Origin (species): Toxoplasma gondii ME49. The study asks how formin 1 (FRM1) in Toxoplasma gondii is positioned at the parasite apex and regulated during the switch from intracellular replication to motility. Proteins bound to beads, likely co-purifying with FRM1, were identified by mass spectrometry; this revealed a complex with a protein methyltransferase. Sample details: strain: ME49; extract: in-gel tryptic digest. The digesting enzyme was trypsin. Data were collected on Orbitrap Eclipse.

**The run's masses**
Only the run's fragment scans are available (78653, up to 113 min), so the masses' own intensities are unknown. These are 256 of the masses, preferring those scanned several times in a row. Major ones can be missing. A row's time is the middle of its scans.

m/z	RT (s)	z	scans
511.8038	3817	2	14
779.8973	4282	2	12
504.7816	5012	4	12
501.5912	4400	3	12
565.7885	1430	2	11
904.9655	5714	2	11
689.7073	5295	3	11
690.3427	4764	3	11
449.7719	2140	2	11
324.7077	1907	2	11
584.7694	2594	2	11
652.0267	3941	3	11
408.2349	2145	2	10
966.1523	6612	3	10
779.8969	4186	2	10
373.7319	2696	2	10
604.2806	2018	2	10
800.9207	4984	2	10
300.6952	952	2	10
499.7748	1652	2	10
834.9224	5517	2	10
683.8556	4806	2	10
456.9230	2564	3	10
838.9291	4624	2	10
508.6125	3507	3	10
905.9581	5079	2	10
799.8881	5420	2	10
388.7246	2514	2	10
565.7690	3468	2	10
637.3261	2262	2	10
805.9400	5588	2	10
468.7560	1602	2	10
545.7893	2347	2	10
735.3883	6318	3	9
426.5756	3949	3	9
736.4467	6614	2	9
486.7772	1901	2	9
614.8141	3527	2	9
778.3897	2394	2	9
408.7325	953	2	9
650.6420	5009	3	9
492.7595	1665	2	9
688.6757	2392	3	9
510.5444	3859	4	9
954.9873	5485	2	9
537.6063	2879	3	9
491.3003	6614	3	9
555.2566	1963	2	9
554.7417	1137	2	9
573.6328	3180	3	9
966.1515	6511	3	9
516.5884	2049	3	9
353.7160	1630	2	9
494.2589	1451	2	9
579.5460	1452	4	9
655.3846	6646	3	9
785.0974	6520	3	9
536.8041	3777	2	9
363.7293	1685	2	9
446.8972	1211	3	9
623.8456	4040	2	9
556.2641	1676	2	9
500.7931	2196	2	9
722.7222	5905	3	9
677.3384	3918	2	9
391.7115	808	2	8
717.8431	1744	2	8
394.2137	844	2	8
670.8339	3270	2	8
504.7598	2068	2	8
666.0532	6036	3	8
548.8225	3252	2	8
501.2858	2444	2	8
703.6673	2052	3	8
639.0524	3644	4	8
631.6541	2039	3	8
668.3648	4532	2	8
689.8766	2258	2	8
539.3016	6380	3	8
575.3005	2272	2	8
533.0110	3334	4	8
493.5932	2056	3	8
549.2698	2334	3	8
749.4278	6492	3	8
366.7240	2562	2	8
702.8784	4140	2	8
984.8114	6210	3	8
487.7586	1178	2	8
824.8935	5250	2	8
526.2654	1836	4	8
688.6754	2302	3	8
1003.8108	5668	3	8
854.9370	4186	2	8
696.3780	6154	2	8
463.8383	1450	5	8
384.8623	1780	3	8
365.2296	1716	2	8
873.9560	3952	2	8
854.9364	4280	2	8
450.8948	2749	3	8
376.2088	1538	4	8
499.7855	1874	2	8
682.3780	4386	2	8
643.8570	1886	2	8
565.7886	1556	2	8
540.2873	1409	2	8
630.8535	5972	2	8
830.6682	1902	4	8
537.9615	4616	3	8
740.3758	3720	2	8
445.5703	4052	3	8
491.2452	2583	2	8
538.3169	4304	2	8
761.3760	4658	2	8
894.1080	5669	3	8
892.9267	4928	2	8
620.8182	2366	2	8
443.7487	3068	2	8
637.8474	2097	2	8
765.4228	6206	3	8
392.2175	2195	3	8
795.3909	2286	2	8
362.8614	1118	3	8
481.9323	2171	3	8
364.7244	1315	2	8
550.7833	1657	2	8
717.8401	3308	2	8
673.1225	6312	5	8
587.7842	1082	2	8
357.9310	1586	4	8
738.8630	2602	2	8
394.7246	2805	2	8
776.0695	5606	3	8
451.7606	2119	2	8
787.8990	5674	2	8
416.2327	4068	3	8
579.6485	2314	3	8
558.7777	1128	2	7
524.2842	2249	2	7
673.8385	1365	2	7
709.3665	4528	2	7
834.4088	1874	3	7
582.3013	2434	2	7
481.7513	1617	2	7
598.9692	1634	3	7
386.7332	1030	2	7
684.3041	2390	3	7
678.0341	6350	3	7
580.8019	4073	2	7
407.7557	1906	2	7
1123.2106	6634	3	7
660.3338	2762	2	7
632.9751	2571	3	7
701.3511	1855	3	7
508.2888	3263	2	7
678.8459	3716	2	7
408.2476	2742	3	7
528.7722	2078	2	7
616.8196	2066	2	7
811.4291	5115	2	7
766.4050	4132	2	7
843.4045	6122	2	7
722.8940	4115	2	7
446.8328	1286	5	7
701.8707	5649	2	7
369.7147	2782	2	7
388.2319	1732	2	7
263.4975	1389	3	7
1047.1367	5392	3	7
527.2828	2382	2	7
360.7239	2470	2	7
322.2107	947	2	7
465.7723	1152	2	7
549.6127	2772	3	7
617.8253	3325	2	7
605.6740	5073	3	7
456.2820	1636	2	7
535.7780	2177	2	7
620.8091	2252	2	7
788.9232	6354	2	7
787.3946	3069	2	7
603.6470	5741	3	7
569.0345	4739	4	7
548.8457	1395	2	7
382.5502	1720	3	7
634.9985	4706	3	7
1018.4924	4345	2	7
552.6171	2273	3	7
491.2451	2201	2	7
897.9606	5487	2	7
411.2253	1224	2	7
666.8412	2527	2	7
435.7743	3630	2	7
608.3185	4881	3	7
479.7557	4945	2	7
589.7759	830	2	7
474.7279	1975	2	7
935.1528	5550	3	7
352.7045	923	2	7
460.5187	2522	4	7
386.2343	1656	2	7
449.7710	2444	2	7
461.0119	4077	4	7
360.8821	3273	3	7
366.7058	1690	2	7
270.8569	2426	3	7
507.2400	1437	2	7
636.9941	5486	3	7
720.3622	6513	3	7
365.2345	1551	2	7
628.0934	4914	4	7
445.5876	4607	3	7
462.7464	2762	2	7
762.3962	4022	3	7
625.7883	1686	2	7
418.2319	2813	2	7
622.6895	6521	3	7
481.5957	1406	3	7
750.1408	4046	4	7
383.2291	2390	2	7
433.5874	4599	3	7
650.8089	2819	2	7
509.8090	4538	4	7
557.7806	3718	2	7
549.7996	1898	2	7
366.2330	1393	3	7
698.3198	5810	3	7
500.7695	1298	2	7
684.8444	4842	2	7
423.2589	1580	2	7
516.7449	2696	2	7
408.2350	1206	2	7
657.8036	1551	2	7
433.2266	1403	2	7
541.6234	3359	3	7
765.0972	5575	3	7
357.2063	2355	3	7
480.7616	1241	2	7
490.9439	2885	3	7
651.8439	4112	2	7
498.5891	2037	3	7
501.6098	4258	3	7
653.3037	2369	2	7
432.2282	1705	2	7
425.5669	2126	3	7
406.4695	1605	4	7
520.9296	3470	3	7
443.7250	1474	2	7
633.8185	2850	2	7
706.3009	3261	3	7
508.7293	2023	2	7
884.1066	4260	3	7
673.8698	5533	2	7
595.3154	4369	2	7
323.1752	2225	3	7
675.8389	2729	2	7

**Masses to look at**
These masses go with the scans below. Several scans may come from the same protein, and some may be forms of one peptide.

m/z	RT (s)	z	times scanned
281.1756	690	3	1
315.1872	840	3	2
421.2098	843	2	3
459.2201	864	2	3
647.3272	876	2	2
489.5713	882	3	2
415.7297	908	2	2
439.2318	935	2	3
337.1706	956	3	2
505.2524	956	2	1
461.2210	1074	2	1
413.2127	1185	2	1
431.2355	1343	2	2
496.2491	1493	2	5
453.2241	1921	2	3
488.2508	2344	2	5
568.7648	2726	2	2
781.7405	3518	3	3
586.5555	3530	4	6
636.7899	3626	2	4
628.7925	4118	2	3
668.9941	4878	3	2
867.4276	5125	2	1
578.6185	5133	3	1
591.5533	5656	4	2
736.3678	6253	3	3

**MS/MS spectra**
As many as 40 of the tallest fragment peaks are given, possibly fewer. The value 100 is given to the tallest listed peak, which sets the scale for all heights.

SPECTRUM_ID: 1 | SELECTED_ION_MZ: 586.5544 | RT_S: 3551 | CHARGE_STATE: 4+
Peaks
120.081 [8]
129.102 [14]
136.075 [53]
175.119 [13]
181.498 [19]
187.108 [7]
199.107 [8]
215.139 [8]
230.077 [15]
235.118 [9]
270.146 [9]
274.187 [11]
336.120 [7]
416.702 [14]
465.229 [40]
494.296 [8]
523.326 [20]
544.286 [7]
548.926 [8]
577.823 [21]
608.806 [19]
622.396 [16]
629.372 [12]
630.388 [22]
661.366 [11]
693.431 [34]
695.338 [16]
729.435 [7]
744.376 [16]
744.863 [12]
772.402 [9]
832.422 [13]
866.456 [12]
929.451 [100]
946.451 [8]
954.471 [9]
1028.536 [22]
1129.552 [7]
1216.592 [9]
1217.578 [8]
Peaks accounted for:
  136.08 imm Y
  175.12 y1
  187.11 VS internal
  199.11 PT internal
  235.12 PH internal
  274.19 y2
  336.12 YGD internal
  416.70 y6++
  465.23 y7++
  494.30 PPTVV internal
  523.33 b5
  608.81 y10++
  622.40 b6
  693.43 b7
  695.34 y5
  929.45 y7
  1028.54 b10
  1129.55 y9
  1216.59 y10
Peptide matches:
  KPPTVVAYGDVSTVPHYEEVR, probability 99%
Source protein: Putative peptidase M16, alpha subunit (TGRH88_036350, A0A7J6K8Q0)

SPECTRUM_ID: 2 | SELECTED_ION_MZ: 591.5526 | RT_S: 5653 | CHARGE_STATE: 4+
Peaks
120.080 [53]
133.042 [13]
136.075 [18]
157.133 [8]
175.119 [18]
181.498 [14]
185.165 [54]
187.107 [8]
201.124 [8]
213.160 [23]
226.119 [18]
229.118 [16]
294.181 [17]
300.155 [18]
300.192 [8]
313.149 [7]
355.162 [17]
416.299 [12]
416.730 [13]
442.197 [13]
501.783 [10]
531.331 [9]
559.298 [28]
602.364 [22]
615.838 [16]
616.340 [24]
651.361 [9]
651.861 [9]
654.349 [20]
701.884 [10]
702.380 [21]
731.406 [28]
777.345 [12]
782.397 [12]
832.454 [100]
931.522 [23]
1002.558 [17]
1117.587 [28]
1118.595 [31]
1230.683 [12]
Peaks accounted for:
  120.08 imm F
  133.04 imm C(cam)
  175.12 y1
  185.17 a2
  201.12 IS internal
  213.16 b2
  226.12 PQ internal
  229.12 ID internal
  300.16 AID internal
  300.19 b3
  313.15 SPQ internal
  355.16 PQE internal
  416.30 y3
  416.73 y7++
  442.20 SPQE internal
  501.78 y9++
  531.33 y4
  559.30 y10++
  602.36 y5
  615.84 y11++
  616.34 y11++ M+1
  651.36 y12++
  651.86 y12++ M+1
  654.35 b6
  701.88 y13++
  731.41 y6
  832.45 y7
  931.52 y8
  1002.56 y9
  1117.59 y10
  1118.60 y10 M+1
  1230.68 y11
Peptide matches:
  VISPQEFC[Carbamidomethyl]TAIDAVTEADIKR, probability 99%
Source protein: Putative peptidase M16, alpha subunit (TGRH88_036350, A0A7J6K8Q0)

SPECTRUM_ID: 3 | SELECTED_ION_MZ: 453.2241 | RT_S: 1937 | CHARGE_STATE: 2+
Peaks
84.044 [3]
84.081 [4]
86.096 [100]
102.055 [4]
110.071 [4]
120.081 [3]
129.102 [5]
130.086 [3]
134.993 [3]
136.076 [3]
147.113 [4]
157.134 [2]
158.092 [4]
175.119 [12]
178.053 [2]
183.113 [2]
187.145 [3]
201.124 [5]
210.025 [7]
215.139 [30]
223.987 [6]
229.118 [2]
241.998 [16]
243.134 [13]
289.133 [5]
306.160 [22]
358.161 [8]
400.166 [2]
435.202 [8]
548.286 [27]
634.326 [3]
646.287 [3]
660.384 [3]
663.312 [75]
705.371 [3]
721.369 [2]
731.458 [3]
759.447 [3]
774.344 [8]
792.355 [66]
Peaks accounted for:
  84.04 imm E-H2O
  86.10 imm L/I
  102.06 imm E
  158.09 y1-NH3
  175.12 y1
  201.12 DI-CO internal
  215.14 a2
  229.12 DI internal
  243.13 b2
  289.13 y2-NH3
  306.16 y2
  358.16 b3
  435.20 y3
  548.29 y4
  646.29 y5-NH3
  663.31 y5
  774.34 y6-H2O
  792.36 y6
Peptide matches:
  IEDIEMR, probability 99%
Source protein: Splicing factor SF2 (SF2, S8FCU4)

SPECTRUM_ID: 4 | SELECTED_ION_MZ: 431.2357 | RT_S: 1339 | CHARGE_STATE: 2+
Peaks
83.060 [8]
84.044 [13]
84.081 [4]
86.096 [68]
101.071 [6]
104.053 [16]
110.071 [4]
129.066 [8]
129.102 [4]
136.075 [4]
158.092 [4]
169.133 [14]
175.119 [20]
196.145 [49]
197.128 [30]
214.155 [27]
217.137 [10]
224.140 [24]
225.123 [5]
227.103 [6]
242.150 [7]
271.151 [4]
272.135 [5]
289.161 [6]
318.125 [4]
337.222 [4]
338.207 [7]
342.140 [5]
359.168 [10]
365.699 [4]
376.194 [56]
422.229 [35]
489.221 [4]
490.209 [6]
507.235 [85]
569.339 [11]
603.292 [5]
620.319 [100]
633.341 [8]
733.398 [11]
Peaks accounted for:
  84.04 imm Q-NH3
  86.10 imm L/I
  101.07 a1
  104.05 imm M
  158.09 y1-NH3
  175.12 y1
  214.16 a2
  224.14 b2-H2O
  225.12 b2-NH3
  242.15 b2
  271.15 y2-H2O
  272.14 y2-NH3
  289.16 y2
  337.22 b3-H2O
  338.21 b3-NH3
  359.17 y3-NH3
  376.19 y3
  422.23 parent-H2O++
  489.22 y4-H2O
  490.21 y4-NH3
  507.24 y4
  603.29 y5-NH3
  620.32 y5
  733.40 y6
Peptide matches:
  QLLMSNR, probability 99%
Source protein: Putative peptidase M16, alpha subunit (TGRH88_036350, A0A7J6K8Q0)

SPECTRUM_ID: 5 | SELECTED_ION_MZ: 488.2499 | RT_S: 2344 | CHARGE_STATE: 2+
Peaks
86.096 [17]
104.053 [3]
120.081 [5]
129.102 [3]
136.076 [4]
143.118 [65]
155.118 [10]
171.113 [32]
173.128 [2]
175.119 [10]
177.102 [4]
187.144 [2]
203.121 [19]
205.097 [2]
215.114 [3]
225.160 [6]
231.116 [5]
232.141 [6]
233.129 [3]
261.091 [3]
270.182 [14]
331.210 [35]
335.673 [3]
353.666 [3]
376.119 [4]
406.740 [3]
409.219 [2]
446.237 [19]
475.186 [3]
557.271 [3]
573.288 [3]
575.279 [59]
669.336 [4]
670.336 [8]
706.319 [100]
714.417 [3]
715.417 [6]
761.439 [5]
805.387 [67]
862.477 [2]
Peaks accounted for:
  86.10 imm L/I
  104.05 imm M
  143.12 a2
  171.11 b2
  175.12 y1
  203.12 VM-CO internal
  215.11 y2-NH3
  231.12 VM internal
  232.14 y2
  261.09 ME internal
  270.18 b3
  331.21 y3
  353.67 y6++
  376.12 MED internal
  446.24 y4
  475.19 VMED internal
  557.27 y5-H2O
  575.28 y5
  706.32 y6
  805.39 y7
Peptide matches:
  GIVMEDVGR, probability 99%
Source protein: Putative peptidase M16, alpha subunit (TGRH88_036350, A0A7J6K8Q0)

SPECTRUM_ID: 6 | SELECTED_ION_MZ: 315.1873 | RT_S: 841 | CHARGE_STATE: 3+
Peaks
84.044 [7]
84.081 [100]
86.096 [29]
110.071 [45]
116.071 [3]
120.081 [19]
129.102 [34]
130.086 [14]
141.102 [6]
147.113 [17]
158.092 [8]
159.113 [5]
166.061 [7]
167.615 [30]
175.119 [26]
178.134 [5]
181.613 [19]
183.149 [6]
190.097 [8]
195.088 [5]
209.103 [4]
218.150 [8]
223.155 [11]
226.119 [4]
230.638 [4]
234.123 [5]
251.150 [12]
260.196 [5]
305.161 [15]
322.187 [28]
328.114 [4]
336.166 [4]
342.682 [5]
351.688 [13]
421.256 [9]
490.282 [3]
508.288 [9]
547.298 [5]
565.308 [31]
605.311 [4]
Peaks accounted for:
  84.08 imm K-NH3
  86.10 imm L/I
  110.07 imm H
  120.08 imm F
  158.09 y1-NH3
  175.12 y1
  181.61 b3-NH3++
  195.09 HG internal
  223.16 LH-CO internal
  251.15 LH internal
  305.16 y2-NH3
  322.19 y2
  342.68 y6-H2O++
  351.69 y6++
  421.26 y3
  490.28 y4-H2O
  508.29 y4
  547.30 y5-H2O
  565.31 y5
Peptide matches:
  KLHGSVFR, probability 99%
Source protein: Splicing factor SF2 (SF2, S8FCU4)

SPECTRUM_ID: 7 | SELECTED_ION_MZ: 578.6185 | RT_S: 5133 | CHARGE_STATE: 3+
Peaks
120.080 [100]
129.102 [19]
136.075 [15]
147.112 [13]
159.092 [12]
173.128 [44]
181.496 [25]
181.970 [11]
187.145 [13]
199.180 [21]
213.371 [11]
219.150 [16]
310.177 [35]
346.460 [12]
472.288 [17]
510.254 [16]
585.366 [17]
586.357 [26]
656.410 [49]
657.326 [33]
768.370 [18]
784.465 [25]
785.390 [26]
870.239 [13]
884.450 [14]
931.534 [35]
Peaks accounted for:
  120.08 imm F
  129.10 y1-H2O
  136.08 imm Y
  147.11 y1
  310.18 y2
  510.25 y4
  657.33 y5
  768.37 y6-NH3
  785.39 y6
  884.45 y7
Peptide matches:
  TNDSTIAFVQFAEYK, probability 90%
Source protein: Splicing factor SF2 (SF2, S8FCU4)
Probably mixed in: ILFQALPSLR, 2+, precursor 579.36. Ions: y4 472.29, y6 656.41, y7 784.47, y8 931.53

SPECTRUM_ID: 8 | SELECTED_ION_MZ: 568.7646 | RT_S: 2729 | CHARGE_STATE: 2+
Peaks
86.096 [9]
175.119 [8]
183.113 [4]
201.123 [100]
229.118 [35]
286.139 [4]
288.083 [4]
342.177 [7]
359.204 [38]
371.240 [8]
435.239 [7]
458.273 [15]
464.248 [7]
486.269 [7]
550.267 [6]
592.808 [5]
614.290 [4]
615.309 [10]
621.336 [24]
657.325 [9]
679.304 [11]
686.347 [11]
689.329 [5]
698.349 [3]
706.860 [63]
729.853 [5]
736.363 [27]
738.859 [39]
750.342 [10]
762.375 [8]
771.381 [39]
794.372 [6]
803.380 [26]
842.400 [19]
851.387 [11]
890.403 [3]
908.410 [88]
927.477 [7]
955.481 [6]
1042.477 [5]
Peaks accounted for:
  86.10 imm L/I
  175.12 y1
  201.12 a2
  229.12 b2
  286.14 b3
  288.08 GDD internal
  342.18 y3-NH3
  359.20 y3
  458.27 y4
  621.34 y5
  736.36 y6
  851.39 y7
  890.40 y8-H2O
  908.41 y8
Peptide matches:
  DLGDDYVPSR, probability 99%
Source protein: Splicing factor SF2 (SF2, S8FCU4)

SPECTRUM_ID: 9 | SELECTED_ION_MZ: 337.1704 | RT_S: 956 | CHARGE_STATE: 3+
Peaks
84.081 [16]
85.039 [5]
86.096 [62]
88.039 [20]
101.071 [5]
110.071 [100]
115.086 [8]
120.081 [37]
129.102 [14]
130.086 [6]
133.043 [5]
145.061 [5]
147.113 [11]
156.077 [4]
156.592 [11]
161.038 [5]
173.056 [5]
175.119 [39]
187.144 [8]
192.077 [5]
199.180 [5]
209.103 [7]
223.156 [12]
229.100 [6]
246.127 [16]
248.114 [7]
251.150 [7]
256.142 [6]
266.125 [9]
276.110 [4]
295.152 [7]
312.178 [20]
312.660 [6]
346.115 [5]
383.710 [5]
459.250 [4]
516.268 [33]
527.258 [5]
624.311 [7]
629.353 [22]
Peaks accounted for:
  86.10 imm L/I
  88.04 a1
  110.07 imm H
  120.08 imm F
  145.06 a2
  156.59 y2++
  173.06 b2
  175.12 y1
  209.10 AH internal
  223.16 HL-CO internal
  251.15 HL internal
  256.14 y6+++
  266.13 GAH internal
  295.15 y2-NH3
  312.18 y2
  383.71 y6++
  459.25 y3
  516.27 y4
  629.35 y5
Peptide matches:
  DGAHLGFHR, probability 99%
Source protein: Splicing factor SF2 (SF2, S8FCU4)

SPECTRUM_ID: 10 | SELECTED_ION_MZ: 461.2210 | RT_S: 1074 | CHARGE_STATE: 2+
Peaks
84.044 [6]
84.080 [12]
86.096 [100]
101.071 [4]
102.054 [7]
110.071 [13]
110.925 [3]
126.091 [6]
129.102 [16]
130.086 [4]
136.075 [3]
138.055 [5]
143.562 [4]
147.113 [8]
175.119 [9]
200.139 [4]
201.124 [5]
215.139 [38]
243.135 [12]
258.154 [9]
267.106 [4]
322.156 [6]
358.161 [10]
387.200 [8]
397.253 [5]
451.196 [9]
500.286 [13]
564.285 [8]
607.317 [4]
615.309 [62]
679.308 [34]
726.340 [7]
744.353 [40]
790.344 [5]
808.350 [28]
Against scan 3, the neutral mass is about 15.99 Da heavier. Shared peaks include that scan's b2, b3 and y1. Moved by the same mass: that scan's y2 to 322.16, y3 to 451.20, y4 to 564.29, y5 to 679.31, y6 to 808.35.
Peaks accounted for:
  84.04 imm E-H2O
  86.10 imm L/I
  102.05 imm E
  175.12 y1
  215.14 a2
  243.14 b2
  258.15 y2-CH4SO
  322.16 y2
  358.16 b3
  387.20 y3-CH4SO
  451.20 y3
  500.29 y4-CH4SO
  564.29 y4
  615.31 y5-CH4SO
  679.31 y5
  744.35 y6-CH4SO
  790.34 y6-H2O
  808.35 y6
Peptide matches:
  IEDIEM[Oxidation]R, probability 99%
Source protein: Splicing factor SF2 (SF2, S8FCU4)

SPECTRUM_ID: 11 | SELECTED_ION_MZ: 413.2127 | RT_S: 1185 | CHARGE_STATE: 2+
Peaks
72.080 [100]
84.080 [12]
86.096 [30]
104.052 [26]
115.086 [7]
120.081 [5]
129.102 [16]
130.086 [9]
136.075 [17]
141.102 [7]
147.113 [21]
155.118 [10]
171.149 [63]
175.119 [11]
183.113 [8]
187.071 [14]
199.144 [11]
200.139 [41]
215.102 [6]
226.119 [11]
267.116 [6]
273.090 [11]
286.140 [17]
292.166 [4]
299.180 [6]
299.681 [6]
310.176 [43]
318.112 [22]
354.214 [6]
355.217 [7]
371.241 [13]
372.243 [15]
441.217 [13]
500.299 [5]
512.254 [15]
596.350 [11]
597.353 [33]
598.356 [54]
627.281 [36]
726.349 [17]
Peaks accounted for:
  72.08 imm V
  84.08 imm K-NH3
  104.05 imm M
  129.10 y1-H2O
  130.09 y1-NH3
  136.08 imm Y
  147.11 y1
  171.15 a2
  187.07 DA internal
  199.14 b2
  215.10 VD internal
  286.14 VDA internal
  292.17 y2-H2O
  310.18 y2
  318.11 DAM internal
  441.22 y3
  512.25 y4
  627.28 y5
  726.35 y6
Peptide matches:
  VVDAMYK, probability 99%
Source protein: Putative peptidase M16, alpha subunit (TGRH88_036350, A0A7J6K8Q0)

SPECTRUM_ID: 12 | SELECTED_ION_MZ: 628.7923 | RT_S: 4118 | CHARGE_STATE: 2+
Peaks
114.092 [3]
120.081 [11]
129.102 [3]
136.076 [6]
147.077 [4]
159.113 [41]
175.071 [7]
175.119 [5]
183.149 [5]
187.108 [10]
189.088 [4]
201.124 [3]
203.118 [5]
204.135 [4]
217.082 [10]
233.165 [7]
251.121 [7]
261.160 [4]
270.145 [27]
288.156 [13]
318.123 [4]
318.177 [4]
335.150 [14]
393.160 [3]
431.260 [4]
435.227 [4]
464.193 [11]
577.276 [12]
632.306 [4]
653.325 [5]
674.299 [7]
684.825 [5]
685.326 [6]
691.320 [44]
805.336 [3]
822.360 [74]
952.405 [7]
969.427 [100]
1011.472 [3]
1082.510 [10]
Peaks accounted for:
  120.08 imm F
  147.08 a2
  175.07 b2
  175.12 y1
  201.12 SI internal
  233.17 IF-CO internal
  261.16 IF internal
  270.15 b3-H2O
  288.16 b3
  318.12 y2-NH3
  335.15 y2
  393.16 FMN internal
  435.23 b4
  464.19 y3
  577.28 y4
  674.30 y5-NH3
  691.32 y5
  805.34 y6-NH3
  822.36 y6
  952.41 y7-NH3
  969.43 y7
  1082.51 y8
Peptide matches:
  SSIFMNLEC[Carbamidomethyl]R, probability 99%
Source protein: Putative peptidase M16, alpha subunit (TGRH88_036350, A0A7J6K8Q0)

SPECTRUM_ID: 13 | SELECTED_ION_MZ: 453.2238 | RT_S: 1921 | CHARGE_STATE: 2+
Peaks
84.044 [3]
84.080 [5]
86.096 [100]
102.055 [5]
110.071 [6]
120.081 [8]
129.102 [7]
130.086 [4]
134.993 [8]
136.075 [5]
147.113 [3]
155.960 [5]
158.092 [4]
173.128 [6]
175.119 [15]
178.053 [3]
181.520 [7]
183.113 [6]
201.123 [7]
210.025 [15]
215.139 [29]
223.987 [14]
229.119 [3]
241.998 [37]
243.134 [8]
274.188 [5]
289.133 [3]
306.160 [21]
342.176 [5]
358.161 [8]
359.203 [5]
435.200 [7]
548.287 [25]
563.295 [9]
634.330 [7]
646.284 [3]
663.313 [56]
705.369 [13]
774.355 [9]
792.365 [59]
Same precursor as scan 3 and at about the same time. Recurring here: scan 3's b2, b3, y1, y2, y3, y4 and y5.
Peaks accounted for:
  84.04 imm E-H2O
  86.10 imm L/I
  102.06 imm E
  158.09 y1-NH3
  175.12 y1
  201.12 DI-CO internal
  215.14 a2
  229.12 DI internal
  243.13 b2
  289.13 y2-NH3
  306.16 y2
  358.16 b3
  435.20 y3
  548.29 y4
  646.28 y5-NH3
  663.31 y5
Peptide matches:
  IEDIEMR, probability 99%
Source protein: Splicing factor SF2 (SF2, S8FCU4)

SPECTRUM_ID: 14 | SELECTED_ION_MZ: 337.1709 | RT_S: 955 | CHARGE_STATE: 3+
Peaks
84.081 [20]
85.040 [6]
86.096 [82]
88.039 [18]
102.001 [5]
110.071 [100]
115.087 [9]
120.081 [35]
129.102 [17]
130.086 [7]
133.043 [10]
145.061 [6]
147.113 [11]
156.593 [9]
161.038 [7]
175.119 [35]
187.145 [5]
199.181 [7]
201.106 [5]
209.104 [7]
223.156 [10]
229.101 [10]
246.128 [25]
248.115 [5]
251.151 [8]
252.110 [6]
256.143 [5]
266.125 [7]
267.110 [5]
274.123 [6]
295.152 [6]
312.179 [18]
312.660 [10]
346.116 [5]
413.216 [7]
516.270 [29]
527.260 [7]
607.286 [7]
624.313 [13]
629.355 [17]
Same precursor as scan 9 and at about the same time. The peaks in common include that scan's y1, y2, y2++, y4, y5 and y6+++.
Peaks accounted for:
  86.10 imm L/I
  88.04 a1
  110.07 imm H
  120.08 imm F
  145.06 a2
  156.59 y2++
  175.12 y1
  209.10 AH internal
  223.16 HL-CO internal
  251.15 HL internal
  256.14 y6+++
  266.13 GAH internal
  295.15 y2-NH3
  312.18 y2
  516.27 y4
  629.36 y5
Peptide matches:
  DGAHLGFHR, probability 99%
Source protein: Splicing factor SF2 (SF2, S8FCU4)

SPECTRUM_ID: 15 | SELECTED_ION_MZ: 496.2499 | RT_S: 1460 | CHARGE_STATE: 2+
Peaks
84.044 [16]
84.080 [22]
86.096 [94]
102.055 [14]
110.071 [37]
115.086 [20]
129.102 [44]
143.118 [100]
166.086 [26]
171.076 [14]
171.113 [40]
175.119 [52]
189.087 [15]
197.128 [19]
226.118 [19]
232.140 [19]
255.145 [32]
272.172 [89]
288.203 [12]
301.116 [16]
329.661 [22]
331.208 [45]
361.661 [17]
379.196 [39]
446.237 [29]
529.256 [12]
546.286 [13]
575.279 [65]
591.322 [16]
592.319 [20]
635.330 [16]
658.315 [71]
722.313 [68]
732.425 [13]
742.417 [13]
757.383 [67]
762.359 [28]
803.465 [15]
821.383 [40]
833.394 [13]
Relative to scan 5, this peptide measures about 16.00 Da heavier. Recurring here: scan 5's b2, y1, y2, y3, y4 and y5. Shifted by that mass, divided by the ion's charge: that scan's y6 to 722.31, y6++ to 361.66, y7 to 821.38.
Peaks accounted for:
  84.04 imm E-H2O
  86.10 imm L/I
  102.06 imm E
  143.12 a2
  171.11 b2
  175.12 y1
  232.14 y2
  329.66 y6-CH4SO++
  331.21 y3
  361.66 y6++
  446.24 y4
  575.28 y5
  658.32 y6-CH4SO
  722.31 y6
  757.38 y7-CH4SO
  821.38 y7
Peptide matches:
  GIVM[Oxidation]EDVGR, probability 99%
Source protein: Putative peptidase M16, alpha subunit (TGRH88_036350, A0A7J6K8Q0)

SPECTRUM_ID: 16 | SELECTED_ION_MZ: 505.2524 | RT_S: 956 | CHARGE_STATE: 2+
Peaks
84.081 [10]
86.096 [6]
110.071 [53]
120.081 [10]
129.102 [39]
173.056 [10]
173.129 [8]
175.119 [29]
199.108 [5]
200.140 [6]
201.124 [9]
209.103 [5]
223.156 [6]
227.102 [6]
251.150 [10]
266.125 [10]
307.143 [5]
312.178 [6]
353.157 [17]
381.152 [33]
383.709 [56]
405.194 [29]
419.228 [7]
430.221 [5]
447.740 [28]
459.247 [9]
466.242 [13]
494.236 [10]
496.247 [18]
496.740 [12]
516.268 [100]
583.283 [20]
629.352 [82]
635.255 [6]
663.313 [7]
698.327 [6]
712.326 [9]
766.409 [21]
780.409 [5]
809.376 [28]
Same neutral mass as scan 14, in a different charge state and at about the same time. The peaks in common include scan 14's y1, y2, y4 and y5.
Peaks accounted for:
  86.10 imm L/I
  110.07 imm H
  120.08 imm F
  173.06 b2
  175.12 y1
  209.10 AH internal
  223.16 HL-CO internal
  251.15 HL internal
  266.13 GAH internal
  312.18 y2
  353.16 a4
  381.15 b4
  383.71 y6++
  419.23 y7++
  447.74 y8++
  459.25 y3
  466.24 a5
  494.24 b5
  496.25 parent-H2O++
  496.74 parent-NH3++
  516.27 y4
  629.35 y5
  698.33 b7
  766.41 y6
Peptide matches:
  DGAHLGFHR, probability 99%
Source protein: Splicing factor SF2 (SF2, S8FCU4)

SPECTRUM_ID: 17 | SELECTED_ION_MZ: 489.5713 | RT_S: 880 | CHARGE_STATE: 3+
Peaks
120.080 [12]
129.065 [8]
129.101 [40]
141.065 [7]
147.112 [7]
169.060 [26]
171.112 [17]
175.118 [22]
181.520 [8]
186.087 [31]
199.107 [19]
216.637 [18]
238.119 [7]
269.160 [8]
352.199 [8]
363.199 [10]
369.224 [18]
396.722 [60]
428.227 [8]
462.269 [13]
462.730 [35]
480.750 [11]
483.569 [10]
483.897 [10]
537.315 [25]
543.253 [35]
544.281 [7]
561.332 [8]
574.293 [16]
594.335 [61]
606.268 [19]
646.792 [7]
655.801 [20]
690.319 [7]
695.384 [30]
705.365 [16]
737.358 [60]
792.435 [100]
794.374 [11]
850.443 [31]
Peaks accounted for:
  120.08 b2-NH3++
  175.12 y1
  216.64 y3++
  428.23 b4
  462.73 y7++
  483.57 parent-H2O+++
  483.90 parent-NH3+++
  543.25 b5
  544.28 y4-NH3
  606.27 y10++
  646.79 b11++
  690.32 b6
Peptide matches:
  VRGDDFSEETRR, probability 99%
Source protein: Splicing factor SF2 (SF2, S8FCU4)
Probably mixed in: GQPTGPAPPR, 2+, precursor 489.26. Ions: b2 186.09, y3 369.22, y5 537.32, y6 594.34, y7 695.38, y8 792.44

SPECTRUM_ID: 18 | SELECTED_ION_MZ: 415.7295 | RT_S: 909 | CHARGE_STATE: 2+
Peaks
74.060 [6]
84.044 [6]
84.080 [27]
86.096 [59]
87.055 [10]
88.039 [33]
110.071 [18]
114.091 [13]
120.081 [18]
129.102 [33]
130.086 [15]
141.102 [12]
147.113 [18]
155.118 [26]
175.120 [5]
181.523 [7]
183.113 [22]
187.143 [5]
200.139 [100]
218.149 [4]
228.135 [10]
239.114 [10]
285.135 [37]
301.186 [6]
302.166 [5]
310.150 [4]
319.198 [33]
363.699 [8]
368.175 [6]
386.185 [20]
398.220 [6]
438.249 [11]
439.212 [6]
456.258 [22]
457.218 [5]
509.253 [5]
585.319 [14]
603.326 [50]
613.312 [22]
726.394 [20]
Peaks accounted for:
  74.06 imm T
  84.08 imm K-NH3
  86.10 imm L/I
  87.06 a1
  110.07 imm H
  120.08 imm F
  129.10 y1-H2O
  130.09 y1-NH3
  147.11 y1
  200.14 a2
  218.15 y2
  228.14 b2
  239.11 HT internal
  285.14 FH internal
  301.19 y3-H2O
  302.17 y5++
  310.15 HTA internal
  319.20 y3
  368.18 FHT-H2O internal
  386.19 FHT internal
  398.22 IFH internal
  438.25 y4-H2O
  456.26 y4
  457.22 FHTA internal
  585.32 y5-H2O
  603.33 y5
  613.31 b5
Peptide matches:
  NIFHTAK, probability 99%
Source protein: Splicing factor SF2 (SF2, S8FCU4)

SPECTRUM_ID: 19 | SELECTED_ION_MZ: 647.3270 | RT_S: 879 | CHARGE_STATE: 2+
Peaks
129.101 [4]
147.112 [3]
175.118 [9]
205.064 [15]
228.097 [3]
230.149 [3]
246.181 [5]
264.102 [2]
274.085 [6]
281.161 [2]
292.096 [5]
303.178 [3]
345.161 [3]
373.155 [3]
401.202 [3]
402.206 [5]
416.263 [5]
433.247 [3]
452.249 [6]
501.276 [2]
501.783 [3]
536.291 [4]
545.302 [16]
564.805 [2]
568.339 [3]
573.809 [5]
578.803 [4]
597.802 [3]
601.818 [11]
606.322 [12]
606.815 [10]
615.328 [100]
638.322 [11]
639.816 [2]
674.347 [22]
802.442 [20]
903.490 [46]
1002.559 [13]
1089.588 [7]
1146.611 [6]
Peaks accounted for:
  175.12 y1
  205.06 b2
  228.10 b3-CH4SO
  230.15 TK internal
  264.10 a3
  274.09 b3-H2O
  292.10 b3
  303.18 y2
  373.16 b4-H2O
  416.26 y3
  452.25 y7++
  501.78 y8++
  536.29 y9-H2O++
  545.30 y4
  564.81 y10-H2O++
  573.81 y10++
  615.33 parent-CH4SO++
  638.32 parent-H2O++
  674.35 y5
  802.44 y6
  903.49 y7
  1002.56 y8
  1089.59 y9
  1146.61 y10
Peptide matches:
  M[Oxidation]GSVTKEELQR, probability 99%
Source protein: Putative peptidase M16, alpha subunit (TGRH88_036350, A0A7J6K8Q0)

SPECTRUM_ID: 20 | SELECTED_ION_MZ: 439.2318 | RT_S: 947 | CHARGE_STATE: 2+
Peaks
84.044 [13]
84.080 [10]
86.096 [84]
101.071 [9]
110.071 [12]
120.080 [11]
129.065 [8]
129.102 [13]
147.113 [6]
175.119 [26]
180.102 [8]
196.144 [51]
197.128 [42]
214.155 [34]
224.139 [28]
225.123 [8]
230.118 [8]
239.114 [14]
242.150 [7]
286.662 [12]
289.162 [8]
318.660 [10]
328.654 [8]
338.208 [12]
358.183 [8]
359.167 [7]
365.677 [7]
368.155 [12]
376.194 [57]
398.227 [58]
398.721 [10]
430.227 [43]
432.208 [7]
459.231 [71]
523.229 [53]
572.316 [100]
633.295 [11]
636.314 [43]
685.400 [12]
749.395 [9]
Relative to scan 4, this peptide measures about 15.99 Da heavier. Shared peaks include scan 4's b2, y1, y2 and y3. Moved by the same mass: scan 4's y4 to 523.23, y5 to 636.31, y6 to 749.40.
Peaks accounted for:
  84.04 imm Q-NH3
  86.10 imm L/I
  101.07 a1
  175.12 y1
  214.16 a2
  224.14 b2-H2O
  225.12 b2-NH3
  242.15 b2
  286.66 y5-CH4SO++
  289.16 y2
  318.66 y5++
  338.21 b3-NH3
  358.18 y3-H2O
  359.17 y3-NH3
  376.19 y3
  430.23 parent-H2O++
  459.23 y4-CH4SO
  523.23 y4
  572.32 y5-CH4SO
  636.31 y5
  685.40 y6-CH4SO
  749.40 y6
Peptide matches:
  QLLM[Oxidation]SNR, probability 99%
Source protein: Putative peptidase M16, alpha subunit (TGRH88_036350, A0A7J6K8Q0)

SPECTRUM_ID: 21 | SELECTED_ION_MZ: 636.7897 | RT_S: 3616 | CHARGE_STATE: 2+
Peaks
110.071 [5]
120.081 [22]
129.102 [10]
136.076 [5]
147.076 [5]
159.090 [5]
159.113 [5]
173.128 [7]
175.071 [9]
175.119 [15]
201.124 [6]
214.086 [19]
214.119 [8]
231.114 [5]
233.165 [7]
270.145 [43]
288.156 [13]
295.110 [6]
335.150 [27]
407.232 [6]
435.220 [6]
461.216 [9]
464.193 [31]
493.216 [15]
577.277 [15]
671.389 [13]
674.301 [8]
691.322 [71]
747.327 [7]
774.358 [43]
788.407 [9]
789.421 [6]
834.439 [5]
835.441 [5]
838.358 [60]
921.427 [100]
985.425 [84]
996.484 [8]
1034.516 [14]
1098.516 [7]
Against scan 12, the neutral mass is about 15.99 Da heavier. Shared peaks include that scan's b2, b3, b4, y1, y2, y3, y4 and y5. Moved by the same mass: that scan's y6 to 838.36, y7 to 985.43, y8 to 1098.52.
Peaks accounted for:
  120.08 imm F
  147.08 a2
  173.13 SI-CO internal
  175.07 b2
  175.12 y1
  201.12 SI internal
  270.15 b3-H2O
  288.16 b3
  295.11 FM[Oxidation] internal
  335.15 y2
  407.23 a4
  435.22 b4
  461.22 y7-CH4SO++
  464.19 y3
  493.22 y7++
  577.28 y4
  674.30 y5-NH3
  691.32 y5
  774.36 y6-CH4SO
  838.36 y6
  921.43 y7-CH4SO
  985.43 y7
  1034.52 y8-CH4SO
  1098.52 y8
Peptide matches:
  SSIFM[Oxidation]NLEC[Carbamidomethyl]R, probability 99%
Source protein: Putative peptidase M16, alpha subunit (TGRH88_036350, A0A7J6K8Q0)

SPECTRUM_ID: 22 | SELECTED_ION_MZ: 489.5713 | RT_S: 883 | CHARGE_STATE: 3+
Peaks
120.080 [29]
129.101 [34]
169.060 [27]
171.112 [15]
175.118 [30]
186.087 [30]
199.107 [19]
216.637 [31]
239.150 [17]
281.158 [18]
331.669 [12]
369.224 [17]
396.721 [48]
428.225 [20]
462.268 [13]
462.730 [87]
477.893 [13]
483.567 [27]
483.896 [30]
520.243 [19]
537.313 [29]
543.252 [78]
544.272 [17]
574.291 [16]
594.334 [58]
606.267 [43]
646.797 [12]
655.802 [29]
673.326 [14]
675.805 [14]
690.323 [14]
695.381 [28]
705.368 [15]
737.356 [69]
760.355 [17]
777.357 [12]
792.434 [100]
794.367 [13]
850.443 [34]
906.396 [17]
Same precursor as scan 17 and at about the same time. Shared peaks include that scan's b4, b5, b6, b11++, y1, y3++, y7++ and y10++.
Peaks accounted for:
  120.08 b2-NH3++
  175.12 y1
  216.64 y3++
  239.15 b2-NH3
  281.16 y4++
  428.23 b4
  462.73 y7++
  483.57 parent-H2O+++
  483.90 parent-NH3+++
  520.24 y8++
  543.25 b5
  606.27 y10++
  646.80 b11++
  673.33 y5-NH3
  675.81 y11-NH3++
  690.32 b6
  760.36 y6-NH3
  777.36 b7
  906.40 b8
Peptide matches:
  VRGDDFSEETRR, probability 99%
Source protein: Splicing factor SF2 (SF2, S8FCU4)
Probably mixed in: GQPTGPAPPR, 2+, precursor 489.26. Ions: b2 186.09, y3 369.22, y5 537.31, y6 594.33, y7 695.38, y8 792.43

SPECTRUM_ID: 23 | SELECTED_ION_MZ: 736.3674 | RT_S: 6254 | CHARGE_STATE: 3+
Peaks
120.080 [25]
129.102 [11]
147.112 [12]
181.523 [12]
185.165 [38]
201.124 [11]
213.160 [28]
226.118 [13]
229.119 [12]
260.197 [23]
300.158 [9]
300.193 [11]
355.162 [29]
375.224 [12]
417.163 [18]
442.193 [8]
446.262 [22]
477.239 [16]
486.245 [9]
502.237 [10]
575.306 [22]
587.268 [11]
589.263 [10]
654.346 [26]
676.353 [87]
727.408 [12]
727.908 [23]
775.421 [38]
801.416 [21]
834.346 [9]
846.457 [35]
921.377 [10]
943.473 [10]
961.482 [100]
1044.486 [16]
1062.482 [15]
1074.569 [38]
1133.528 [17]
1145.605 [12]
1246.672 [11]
Against scan 2, the neutral mass is about 156.10 Da lighter. The peaks in common include scan 2's b2, b3 and b6. Moved by the same mass: that scan's y3 to 260.20 (y2 here), y4 to 375.22 (y3 here), y5 to 446.26 (y4 here), y6 to 575.31 (y5 here), y7 to 676.35 (y6 here).
Peaks accounted for:
  120.08 imm F
  129.10 y1-H2O
  147.11 y1
  185.17 a2
  201.12 IS internal
  213.16 b2
  226.12 PQ internal
  229.12 ID internal
  260.20 y2
  300.16 AID internal
  300.19 b3
  355.16 PQE internal
  375.22 y3
  417.16 TEAD internal
  442.19 SPQE internal
  446.26 y4
  575.31 y5
  654.35 b6
  676.35 y6
  775.42 y7
  801.42 b7
  846.46 y8
  943.47 y9-H2O
  961.48 y9
  1044.49 b9-H2O
  1062.48 b9
  1074.57 y10
  1133.53 b10
  1145.61 y11
Peptide matches:
  VISPQEFC[Carbamidomethyl]TAIDAVTEADIK, probability 99%
Source protein: Putative peptidase M16, alpha subunit (TGRH88_036350, A0A7J6K8Q0)

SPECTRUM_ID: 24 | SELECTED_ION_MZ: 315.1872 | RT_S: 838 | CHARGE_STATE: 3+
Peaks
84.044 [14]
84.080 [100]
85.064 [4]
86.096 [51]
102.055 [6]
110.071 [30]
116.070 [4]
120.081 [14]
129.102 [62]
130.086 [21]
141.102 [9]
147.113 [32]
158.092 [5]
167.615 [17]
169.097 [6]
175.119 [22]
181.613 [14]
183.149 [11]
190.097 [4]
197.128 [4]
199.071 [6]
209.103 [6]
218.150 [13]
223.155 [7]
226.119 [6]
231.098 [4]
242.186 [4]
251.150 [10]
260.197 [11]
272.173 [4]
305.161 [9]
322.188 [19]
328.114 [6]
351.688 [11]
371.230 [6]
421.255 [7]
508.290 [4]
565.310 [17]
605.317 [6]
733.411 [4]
Same precursor as scan 6 and at about the same time. The peaks in common include scan 6's y1, y2, y3, y4, y5 and y6++.
Peaks accounted for:
  84.08 imm K-NH3
  86.10 imm L/I
  110.07 imm H
  120.08 imm F
  158.09 y1-NH3
  175.12 y1
  181.61 b3-NH3++
  242.19 b2
  305.16 y2-NH3
  322.19 y2
  351.69 y6++
  421.26 y3
  508.29 y4
  565.31 y5
Peptide matches:
  KLHGSVFR, probability 99%
Source protein: Splicing factor SF2 (SF2, S8FCU4)

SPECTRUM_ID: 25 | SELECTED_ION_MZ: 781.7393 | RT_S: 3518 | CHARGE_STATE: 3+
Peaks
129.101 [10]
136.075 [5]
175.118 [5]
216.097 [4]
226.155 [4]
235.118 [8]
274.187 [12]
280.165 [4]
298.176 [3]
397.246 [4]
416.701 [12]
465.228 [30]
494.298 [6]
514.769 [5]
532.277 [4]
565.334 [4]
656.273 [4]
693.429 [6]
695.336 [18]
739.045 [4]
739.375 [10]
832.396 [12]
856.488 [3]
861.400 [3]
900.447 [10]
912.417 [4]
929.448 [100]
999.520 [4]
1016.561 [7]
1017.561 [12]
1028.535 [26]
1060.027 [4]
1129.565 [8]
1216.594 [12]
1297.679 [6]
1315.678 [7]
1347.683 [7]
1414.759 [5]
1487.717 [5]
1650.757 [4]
The same neutral mass as scan 1, in a different charge state. Shared peaks include scan 1's y1, y2, y5, y6++, y7, y7++, y9 and y10.
Peaks accounted for:
  136.08 imm Y
  175.12 y1
  226.16 b2
  235.12 PH internal
  274.19 y2
  280.17 PTV-H2O internal
  298.18 PTV internal
  397.25 PTVV internal
  416.70 y6++
  465.23 y7++
  494.30 PPTVV internal
  514.77 b10++
  532.28 y4
  565.33 PPTVVA internal
  693.43 b7
  695.34 y5
  832.40 y6
  856.49 b8
  861.40 y15++
  912.42 y7-NH3
  929.45 y7
  1028.54 b10
  1129.57 y9
  1216.59 y10
  1297.68 b13-H2O
  1315.68 b13
  1414.76 b14
  1487.72 y13
  1650.76 y14
Peptide matches:
  KPPTVVAYGDVSTVPHYEEVR, probability 99%
Source protein: Putative peptidase M16, alpha subunit (TGRH88_036350, A0A7J6K8Q0)

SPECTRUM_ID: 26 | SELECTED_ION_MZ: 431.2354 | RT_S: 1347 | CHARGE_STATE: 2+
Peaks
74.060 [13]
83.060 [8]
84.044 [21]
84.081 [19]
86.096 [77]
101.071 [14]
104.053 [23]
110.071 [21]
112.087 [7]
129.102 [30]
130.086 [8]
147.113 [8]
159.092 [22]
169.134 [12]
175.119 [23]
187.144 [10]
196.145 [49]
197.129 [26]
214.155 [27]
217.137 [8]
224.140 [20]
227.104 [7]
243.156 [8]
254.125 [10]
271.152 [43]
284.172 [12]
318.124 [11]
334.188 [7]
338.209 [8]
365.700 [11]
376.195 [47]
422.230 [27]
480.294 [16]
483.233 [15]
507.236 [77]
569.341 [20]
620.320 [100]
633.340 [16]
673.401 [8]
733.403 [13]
Same precursor as scan 4 and at about the same time. Shared peaks include that scan's y1, y3, y4, y5 and y6.
Peaks accounted for:
  84.04 imm Q-NH3
  86.10 imm L/I
  101.07 a1
  104.05 imm M
  112.09 imm R-NH3
  175.12 y1
  214.16 a2
  224.14 b2-H2O
  271.15 y2-H2O
  338.21 b3-NH3
  376.20 y3
  422.23 parent-H2O++
  507.24 y4
  620.32 y5
  733.40 y6
Peptide matches:
  QLLMSNR, probability 99%
Source protein: Putative peptidase M16, alpha subunit (TGRH88_036350, A0A7J6K8Q0)

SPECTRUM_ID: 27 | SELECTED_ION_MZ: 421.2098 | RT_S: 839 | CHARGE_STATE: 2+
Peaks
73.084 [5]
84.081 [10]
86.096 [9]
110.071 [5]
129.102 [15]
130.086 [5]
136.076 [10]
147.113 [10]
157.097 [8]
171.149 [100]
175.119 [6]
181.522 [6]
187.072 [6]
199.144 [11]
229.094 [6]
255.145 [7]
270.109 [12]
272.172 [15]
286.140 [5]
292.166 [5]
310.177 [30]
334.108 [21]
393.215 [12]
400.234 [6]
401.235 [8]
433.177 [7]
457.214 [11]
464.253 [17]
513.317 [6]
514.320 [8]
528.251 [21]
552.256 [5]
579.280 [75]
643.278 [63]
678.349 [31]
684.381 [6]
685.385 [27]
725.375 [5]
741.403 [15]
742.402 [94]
Compared with scan 11, the neutral mass is about 15.99 Da heavier. Shared peaks include scan 11's b2, y1 and y2. Moved by the same mass: scan 11's y3 to 457.21, y4 to 528.25, y5 to 643.28.
Peaks accounted for:
  84.08 imm K-NH3
  129.10 y1-H2O
  130.09 y1-NH3
  136.08 imm Y
  147.11 y1
  171.15 a2
  199.14 b2
  286.14 VDA internal
  292.17 y2-H2O
  310.18 y2
  334.11 DAM[Oxidation] internal
  393.22 y3-CH4SO
  433.18 VDAM[Oxidation] internal
  457.21 y3
  464.25 y4-CH4SO
  528.25 y4
  579.28 y5-CH4SO
  643.28 y5
  678.35 y6-CH4SO
Peptide matches:
  VVDAM[Oxidation]YK, probability 99%
Source protein: Putative peptidase M16, alpha subunit (TGRH88_036350, A0A7J6K8Q0)
Probably mixed in: VGGNIQPR, 2+, precursor 420.74. Ions: b2 157.10, y1 175.12, y2 272.17, y3 400.23, y4 513.32, y6 684.38, y7 741.40

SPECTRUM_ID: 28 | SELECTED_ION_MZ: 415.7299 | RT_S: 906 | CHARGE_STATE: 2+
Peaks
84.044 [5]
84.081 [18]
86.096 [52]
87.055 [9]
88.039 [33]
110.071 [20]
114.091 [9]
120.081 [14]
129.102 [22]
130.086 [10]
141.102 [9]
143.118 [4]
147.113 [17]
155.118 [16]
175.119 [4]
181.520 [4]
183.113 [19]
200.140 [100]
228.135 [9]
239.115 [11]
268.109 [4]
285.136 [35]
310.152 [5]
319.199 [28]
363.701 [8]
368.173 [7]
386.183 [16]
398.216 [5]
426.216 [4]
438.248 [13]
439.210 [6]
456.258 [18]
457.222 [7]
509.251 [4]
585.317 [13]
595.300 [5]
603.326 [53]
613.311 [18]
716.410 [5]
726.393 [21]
The same precursor as scan 18 and at about the same time. Recurring here: that scan's b2, b5, y1, y3, y4 and y5.
Peaks accounted for:
  84.08 imm K-NH3
  86.10 imm L/I
  87.06 a1
  110.07 imm H
  120.08 imm F
  129.10 y1-H2O
  130.09 y1-NH3
  147.11 y1
  200.14 a2
  228.14 b2
  239.12 HT internal
  285.14 FH internal
  310.15 HTA internal
  319.20 y3
  368.17 FHT-H2O internal
  386.18 FHT internal
  398.22 IFH internal
  438.25 y4-H2O
  456.26 y4
  457.22 FHTA internal
  585.32 y5-H2O
  595.30 b5-H2O
  603.33 y5
  613.31 b5
  716.41 y6
Peptide matches:
  NIFHTAK, probability 99%
Source protein: Splicing factor SF2 (SF2, S8FCU4)

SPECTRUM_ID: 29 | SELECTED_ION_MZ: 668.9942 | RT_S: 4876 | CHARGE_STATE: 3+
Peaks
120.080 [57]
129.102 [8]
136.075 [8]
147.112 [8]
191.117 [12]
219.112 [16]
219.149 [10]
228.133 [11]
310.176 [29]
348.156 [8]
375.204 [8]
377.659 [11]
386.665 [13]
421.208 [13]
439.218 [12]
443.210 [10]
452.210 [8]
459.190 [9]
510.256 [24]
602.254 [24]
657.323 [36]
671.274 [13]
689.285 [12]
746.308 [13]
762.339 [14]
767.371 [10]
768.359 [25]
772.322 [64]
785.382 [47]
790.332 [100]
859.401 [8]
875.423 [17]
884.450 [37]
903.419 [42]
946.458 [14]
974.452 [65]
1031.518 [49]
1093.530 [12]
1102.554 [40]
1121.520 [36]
Against scan 7, the neutral mass is about 271.13 Da heavier. The peaks in common include scan 7's y1, y2, y4, y5, y6 and y7.
Peaks accounted for:
  120.08 imm F
  129.10 y1-H2O
  136.08 imm Y
  147.11 y1
  191.12 AF-CO internal
  219.11 AF internal
  228.13 VQ internal
  310.18 y2
  348.16 FAE internal
  375.20 FVQ internal
  386.67 b7-H2O++
  421.21 y3-H2O
  439.22 y3
  443.21 b8-H2O++
  452.21 b8++
  510.26 y4
  602.25 b5
  657.32 y5
  671.27 b6-H2O
  689.29 b6
  762.34 a7
  767.37 y6-H2O
  768.36 y6-NH3
  772.32 b7-H2O
  785.38 y6
  790.33 b7
  875.42 a8
  884.45 y7
  903.42 b8
  946.46 a9
  974.45 b9
  1031.52 y8
  1093.53 a10
  1102.55 y9
  1121.52 b10
Peptide matches:
  DRTNDSTIAFVQFAEYK, probability 99%
Source protein: Splicing factor SF2 (SF2, S8FCU4)

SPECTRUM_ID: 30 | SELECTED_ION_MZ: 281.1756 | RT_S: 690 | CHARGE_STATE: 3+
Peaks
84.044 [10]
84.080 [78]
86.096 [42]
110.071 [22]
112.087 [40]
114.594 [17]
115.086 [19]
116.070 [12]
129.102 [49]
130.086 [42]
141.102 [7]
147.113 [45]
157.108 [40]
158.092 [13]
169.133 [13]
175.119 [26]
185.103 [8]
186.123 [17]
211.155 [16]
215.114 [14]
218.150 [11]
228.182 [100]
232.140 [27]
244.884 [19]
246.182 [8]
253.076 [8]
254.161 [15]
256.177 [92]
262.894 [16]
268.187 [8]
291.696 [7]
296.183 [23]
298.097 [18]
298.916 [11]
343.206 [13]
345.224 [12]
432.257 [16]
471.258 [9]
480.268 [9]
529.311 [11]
Peaks accounted for:
  86.10 imm L/I
  112.09 imm R-NH3
  157.11 b2++
  158.09 y1-NH3
  175.12 y1
  215.11 y2-NH3
  232.14 y2
  296.18 b2-NH3
  343.21 y6++
  345.22 y3
  432.26 y4
  480.27 b4-NH3
  529.31 y5
Peptide matches:
  RRPSLGR, probability 99%
Source protein: Splicing factor SF2 (SF2, S8FCU4)

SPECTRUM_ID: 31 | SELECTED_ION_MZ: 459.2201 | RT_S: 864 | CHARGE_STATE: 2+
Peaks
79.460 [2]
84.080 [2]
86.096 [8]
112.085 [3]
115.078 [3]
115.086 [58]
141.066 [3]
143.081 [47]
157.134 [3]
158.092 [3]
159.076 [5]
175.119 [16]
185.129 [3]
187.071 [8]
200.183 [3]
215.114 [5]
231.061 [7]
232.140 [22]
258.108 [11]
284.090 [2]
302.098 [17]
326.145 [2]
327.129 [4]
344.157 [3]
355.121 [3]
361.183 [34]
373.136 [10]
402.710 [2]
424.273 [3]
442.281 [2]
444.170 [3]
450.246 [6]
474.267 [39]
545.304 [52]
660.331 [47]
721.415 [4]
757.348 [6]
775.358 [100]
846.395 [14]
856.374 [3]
Peaks accounted for:
  86.10 imm L/I
  112.09 imm R-NH3
  115.09 a2
  143.08 b2
  157.13 AI-CO internal
  158.09 y1-NH3
  159.08 AD-CO internal
  175.12 y1
  185.13 AI internal
  187.07 AD internal
  215.11 y2-NH3
  231.06 DD internal
  232.14 y2
  258.11 b3
  302.10 ADD internal
  344.16 y3-NH3
  355.12 b4-H2O
  361.18 y3
  373.14 b4
  444.17 b5
  474.27 y4
  545.30 y5
  660.33 y6
  757.35 y7-H2O
  775.36 y7
  846.40 y8
Peptide matches:
  AADDAIEGR, probability 99%
Source protein: Splicing factor SF2 (SF2, S8FCU4)

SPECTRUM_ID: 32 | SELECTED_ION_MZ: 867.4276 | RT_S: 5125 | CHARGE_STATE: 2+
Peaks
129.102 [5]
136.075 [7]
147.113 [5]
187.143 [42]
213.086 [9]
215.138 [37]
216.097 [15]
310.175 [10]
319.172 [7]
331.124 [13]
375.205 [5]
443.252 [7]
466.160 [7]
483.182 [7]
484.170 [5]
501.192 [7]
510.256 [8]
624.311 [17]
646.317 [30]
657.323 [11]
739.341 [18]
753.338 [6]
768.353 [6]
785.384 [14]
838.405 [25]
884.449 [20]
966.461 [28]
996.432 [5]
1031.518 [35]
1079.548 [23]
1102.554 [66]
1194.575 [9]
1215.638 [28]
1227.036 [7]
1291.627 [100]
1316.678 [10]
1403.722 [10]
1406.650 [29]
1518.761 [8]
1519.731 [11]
Same neutral mass as scan 7, at another charge and at about the same time. Recurring here: that scan's y1, y2, y4, y5, y6 and y7.
Peaks accounted for:
  129.10 y1-H2O
  136.08 imm Y
  147.11 y1
  187.14 TI-CO internal
  215.14 TI internal
  216.10 b2
  310.18 y2
  331.12 b3
  501.19 b5-H2O
  510.26 y4
  657.32 y5
  768.35 y6-NH3
  785.38 y6
  884.45 y7
  1031.52 y8
  1102.55 y9
  1215.64 y10
  1316.68 y11
  1403.72 y12
  1406.65 b13-H2O
Peptide matches:
  TNDSTIAFVQFAEYK, probability 99%
Source protein: Splicing factor SF2 (SF2, S8FCU4)

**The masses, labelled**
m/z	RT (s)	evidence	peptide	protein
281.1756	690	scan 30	RRPSLGR	SF2
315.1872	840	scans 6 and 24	KLHGSVFR	SF2
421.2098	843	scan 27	VVDAM[Oxidation]YK	Putative peptidase M16, alpha subunit (A0A7J6K8Q0)
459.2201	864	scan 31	AADDAIEGR	SF2
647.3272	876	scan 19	M[Oxidation]GSVTKEELQR	Putative peptidase M16, alpha subunit (A0A7J6K8Q0)
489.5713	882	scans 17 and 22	VRGDDFSEETRR	SF2
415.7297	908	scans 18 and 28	NIFHTAK	SF2
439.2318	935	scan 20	QLLM[Oxidation]SNR	Putative peptidase M16, alpha subunit (A0A7J6K8Q0)
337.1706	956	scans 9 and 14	DGAHLGFHR	SF2
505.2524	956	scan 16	DGAHLGFHR	SF2
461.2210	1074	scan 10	IEDIEM[Oxidation]R	SF2
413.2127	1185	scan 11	VVDAMYK	Putative peptidase M16, alpha subunit (A0A7J6K8Q0)
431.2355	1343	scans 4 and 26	QLLMSNR	Putative peptidase M16, alpha subunit (A0A7J6K8Q0)
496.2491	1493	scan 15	GIVM[Oxidation]EDVGR	Putative peptidase M16, alpha subunit (A0A7J6K8Q0)
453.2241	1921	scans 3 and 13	IEDIEMR	SF2
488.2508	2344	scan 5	GIVMEDVGR	Putative peptidase M16, alpha subunit (A0A7J6K8Q0)
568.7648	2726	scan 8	DLGDDYVPSR	SF2
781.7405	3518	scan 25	KPPTVVAYGDVSTVPHYEEVR	Putative peptidase M16, alpha subunit (A0A7J6K8Q0)
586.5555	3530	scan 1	KPPTVVAYGDVSTVPHYEEVR	Putative peptidase M16, alpha subunit (A0A7J6K8Q0)
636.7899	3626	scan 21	SSIFM[Oxidation]NLEC[Carbamidomethyl]R	Putative peptidase M16, alpha subunit (A0A7J6K8Q0)
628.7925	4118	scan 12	SSIFMNLEC[Carbamidomethyl]R	Putative peptidase M16, alpha subunit (A0A7J6K8Q0)
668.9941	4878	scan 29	DRTNDSTIAFVQFAEYK	SF2
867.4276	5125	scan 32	TNDSTIAFVQFAEYK	SF2
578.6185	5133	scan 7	TNDSTIAFVQFAEYK	SF2
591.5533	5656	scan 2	VISPQEFC[Carbamidomethyl]TAIDAVTEADIKR	Putative peptidase M16, alpha subunit (A0A7J6K8Q0)
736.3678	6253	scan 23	VISPQEFC[Carbamidomethyl]TAIDAVTEADIK	Putative peptidase M16, alpha subunit (A0A7J6K8Q0)

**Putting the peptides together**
- Scans 1, 2, 4, 5, 11, 12, 15, 19, 20, 21, 23, 25, 26 and 27: 8 peptides of Putative peptidase M16, alpha subunit (TGRH88_036350, A0A7J6K8Q0). These scans cover residues 462-472 and 479-553 of its 563 residues.
- Scans 3, 6, 7, 8, 9, 10, 13, 14, 16, 17, 18, 22, 24, 28, 29, 30, 31 and 32: 10 peptides of Splicing factor SF2 (SF2, S8FCU4). These scans cover residues 46-52, 54-88, 183-197, 203-219 and 385-396 of its 449 residues.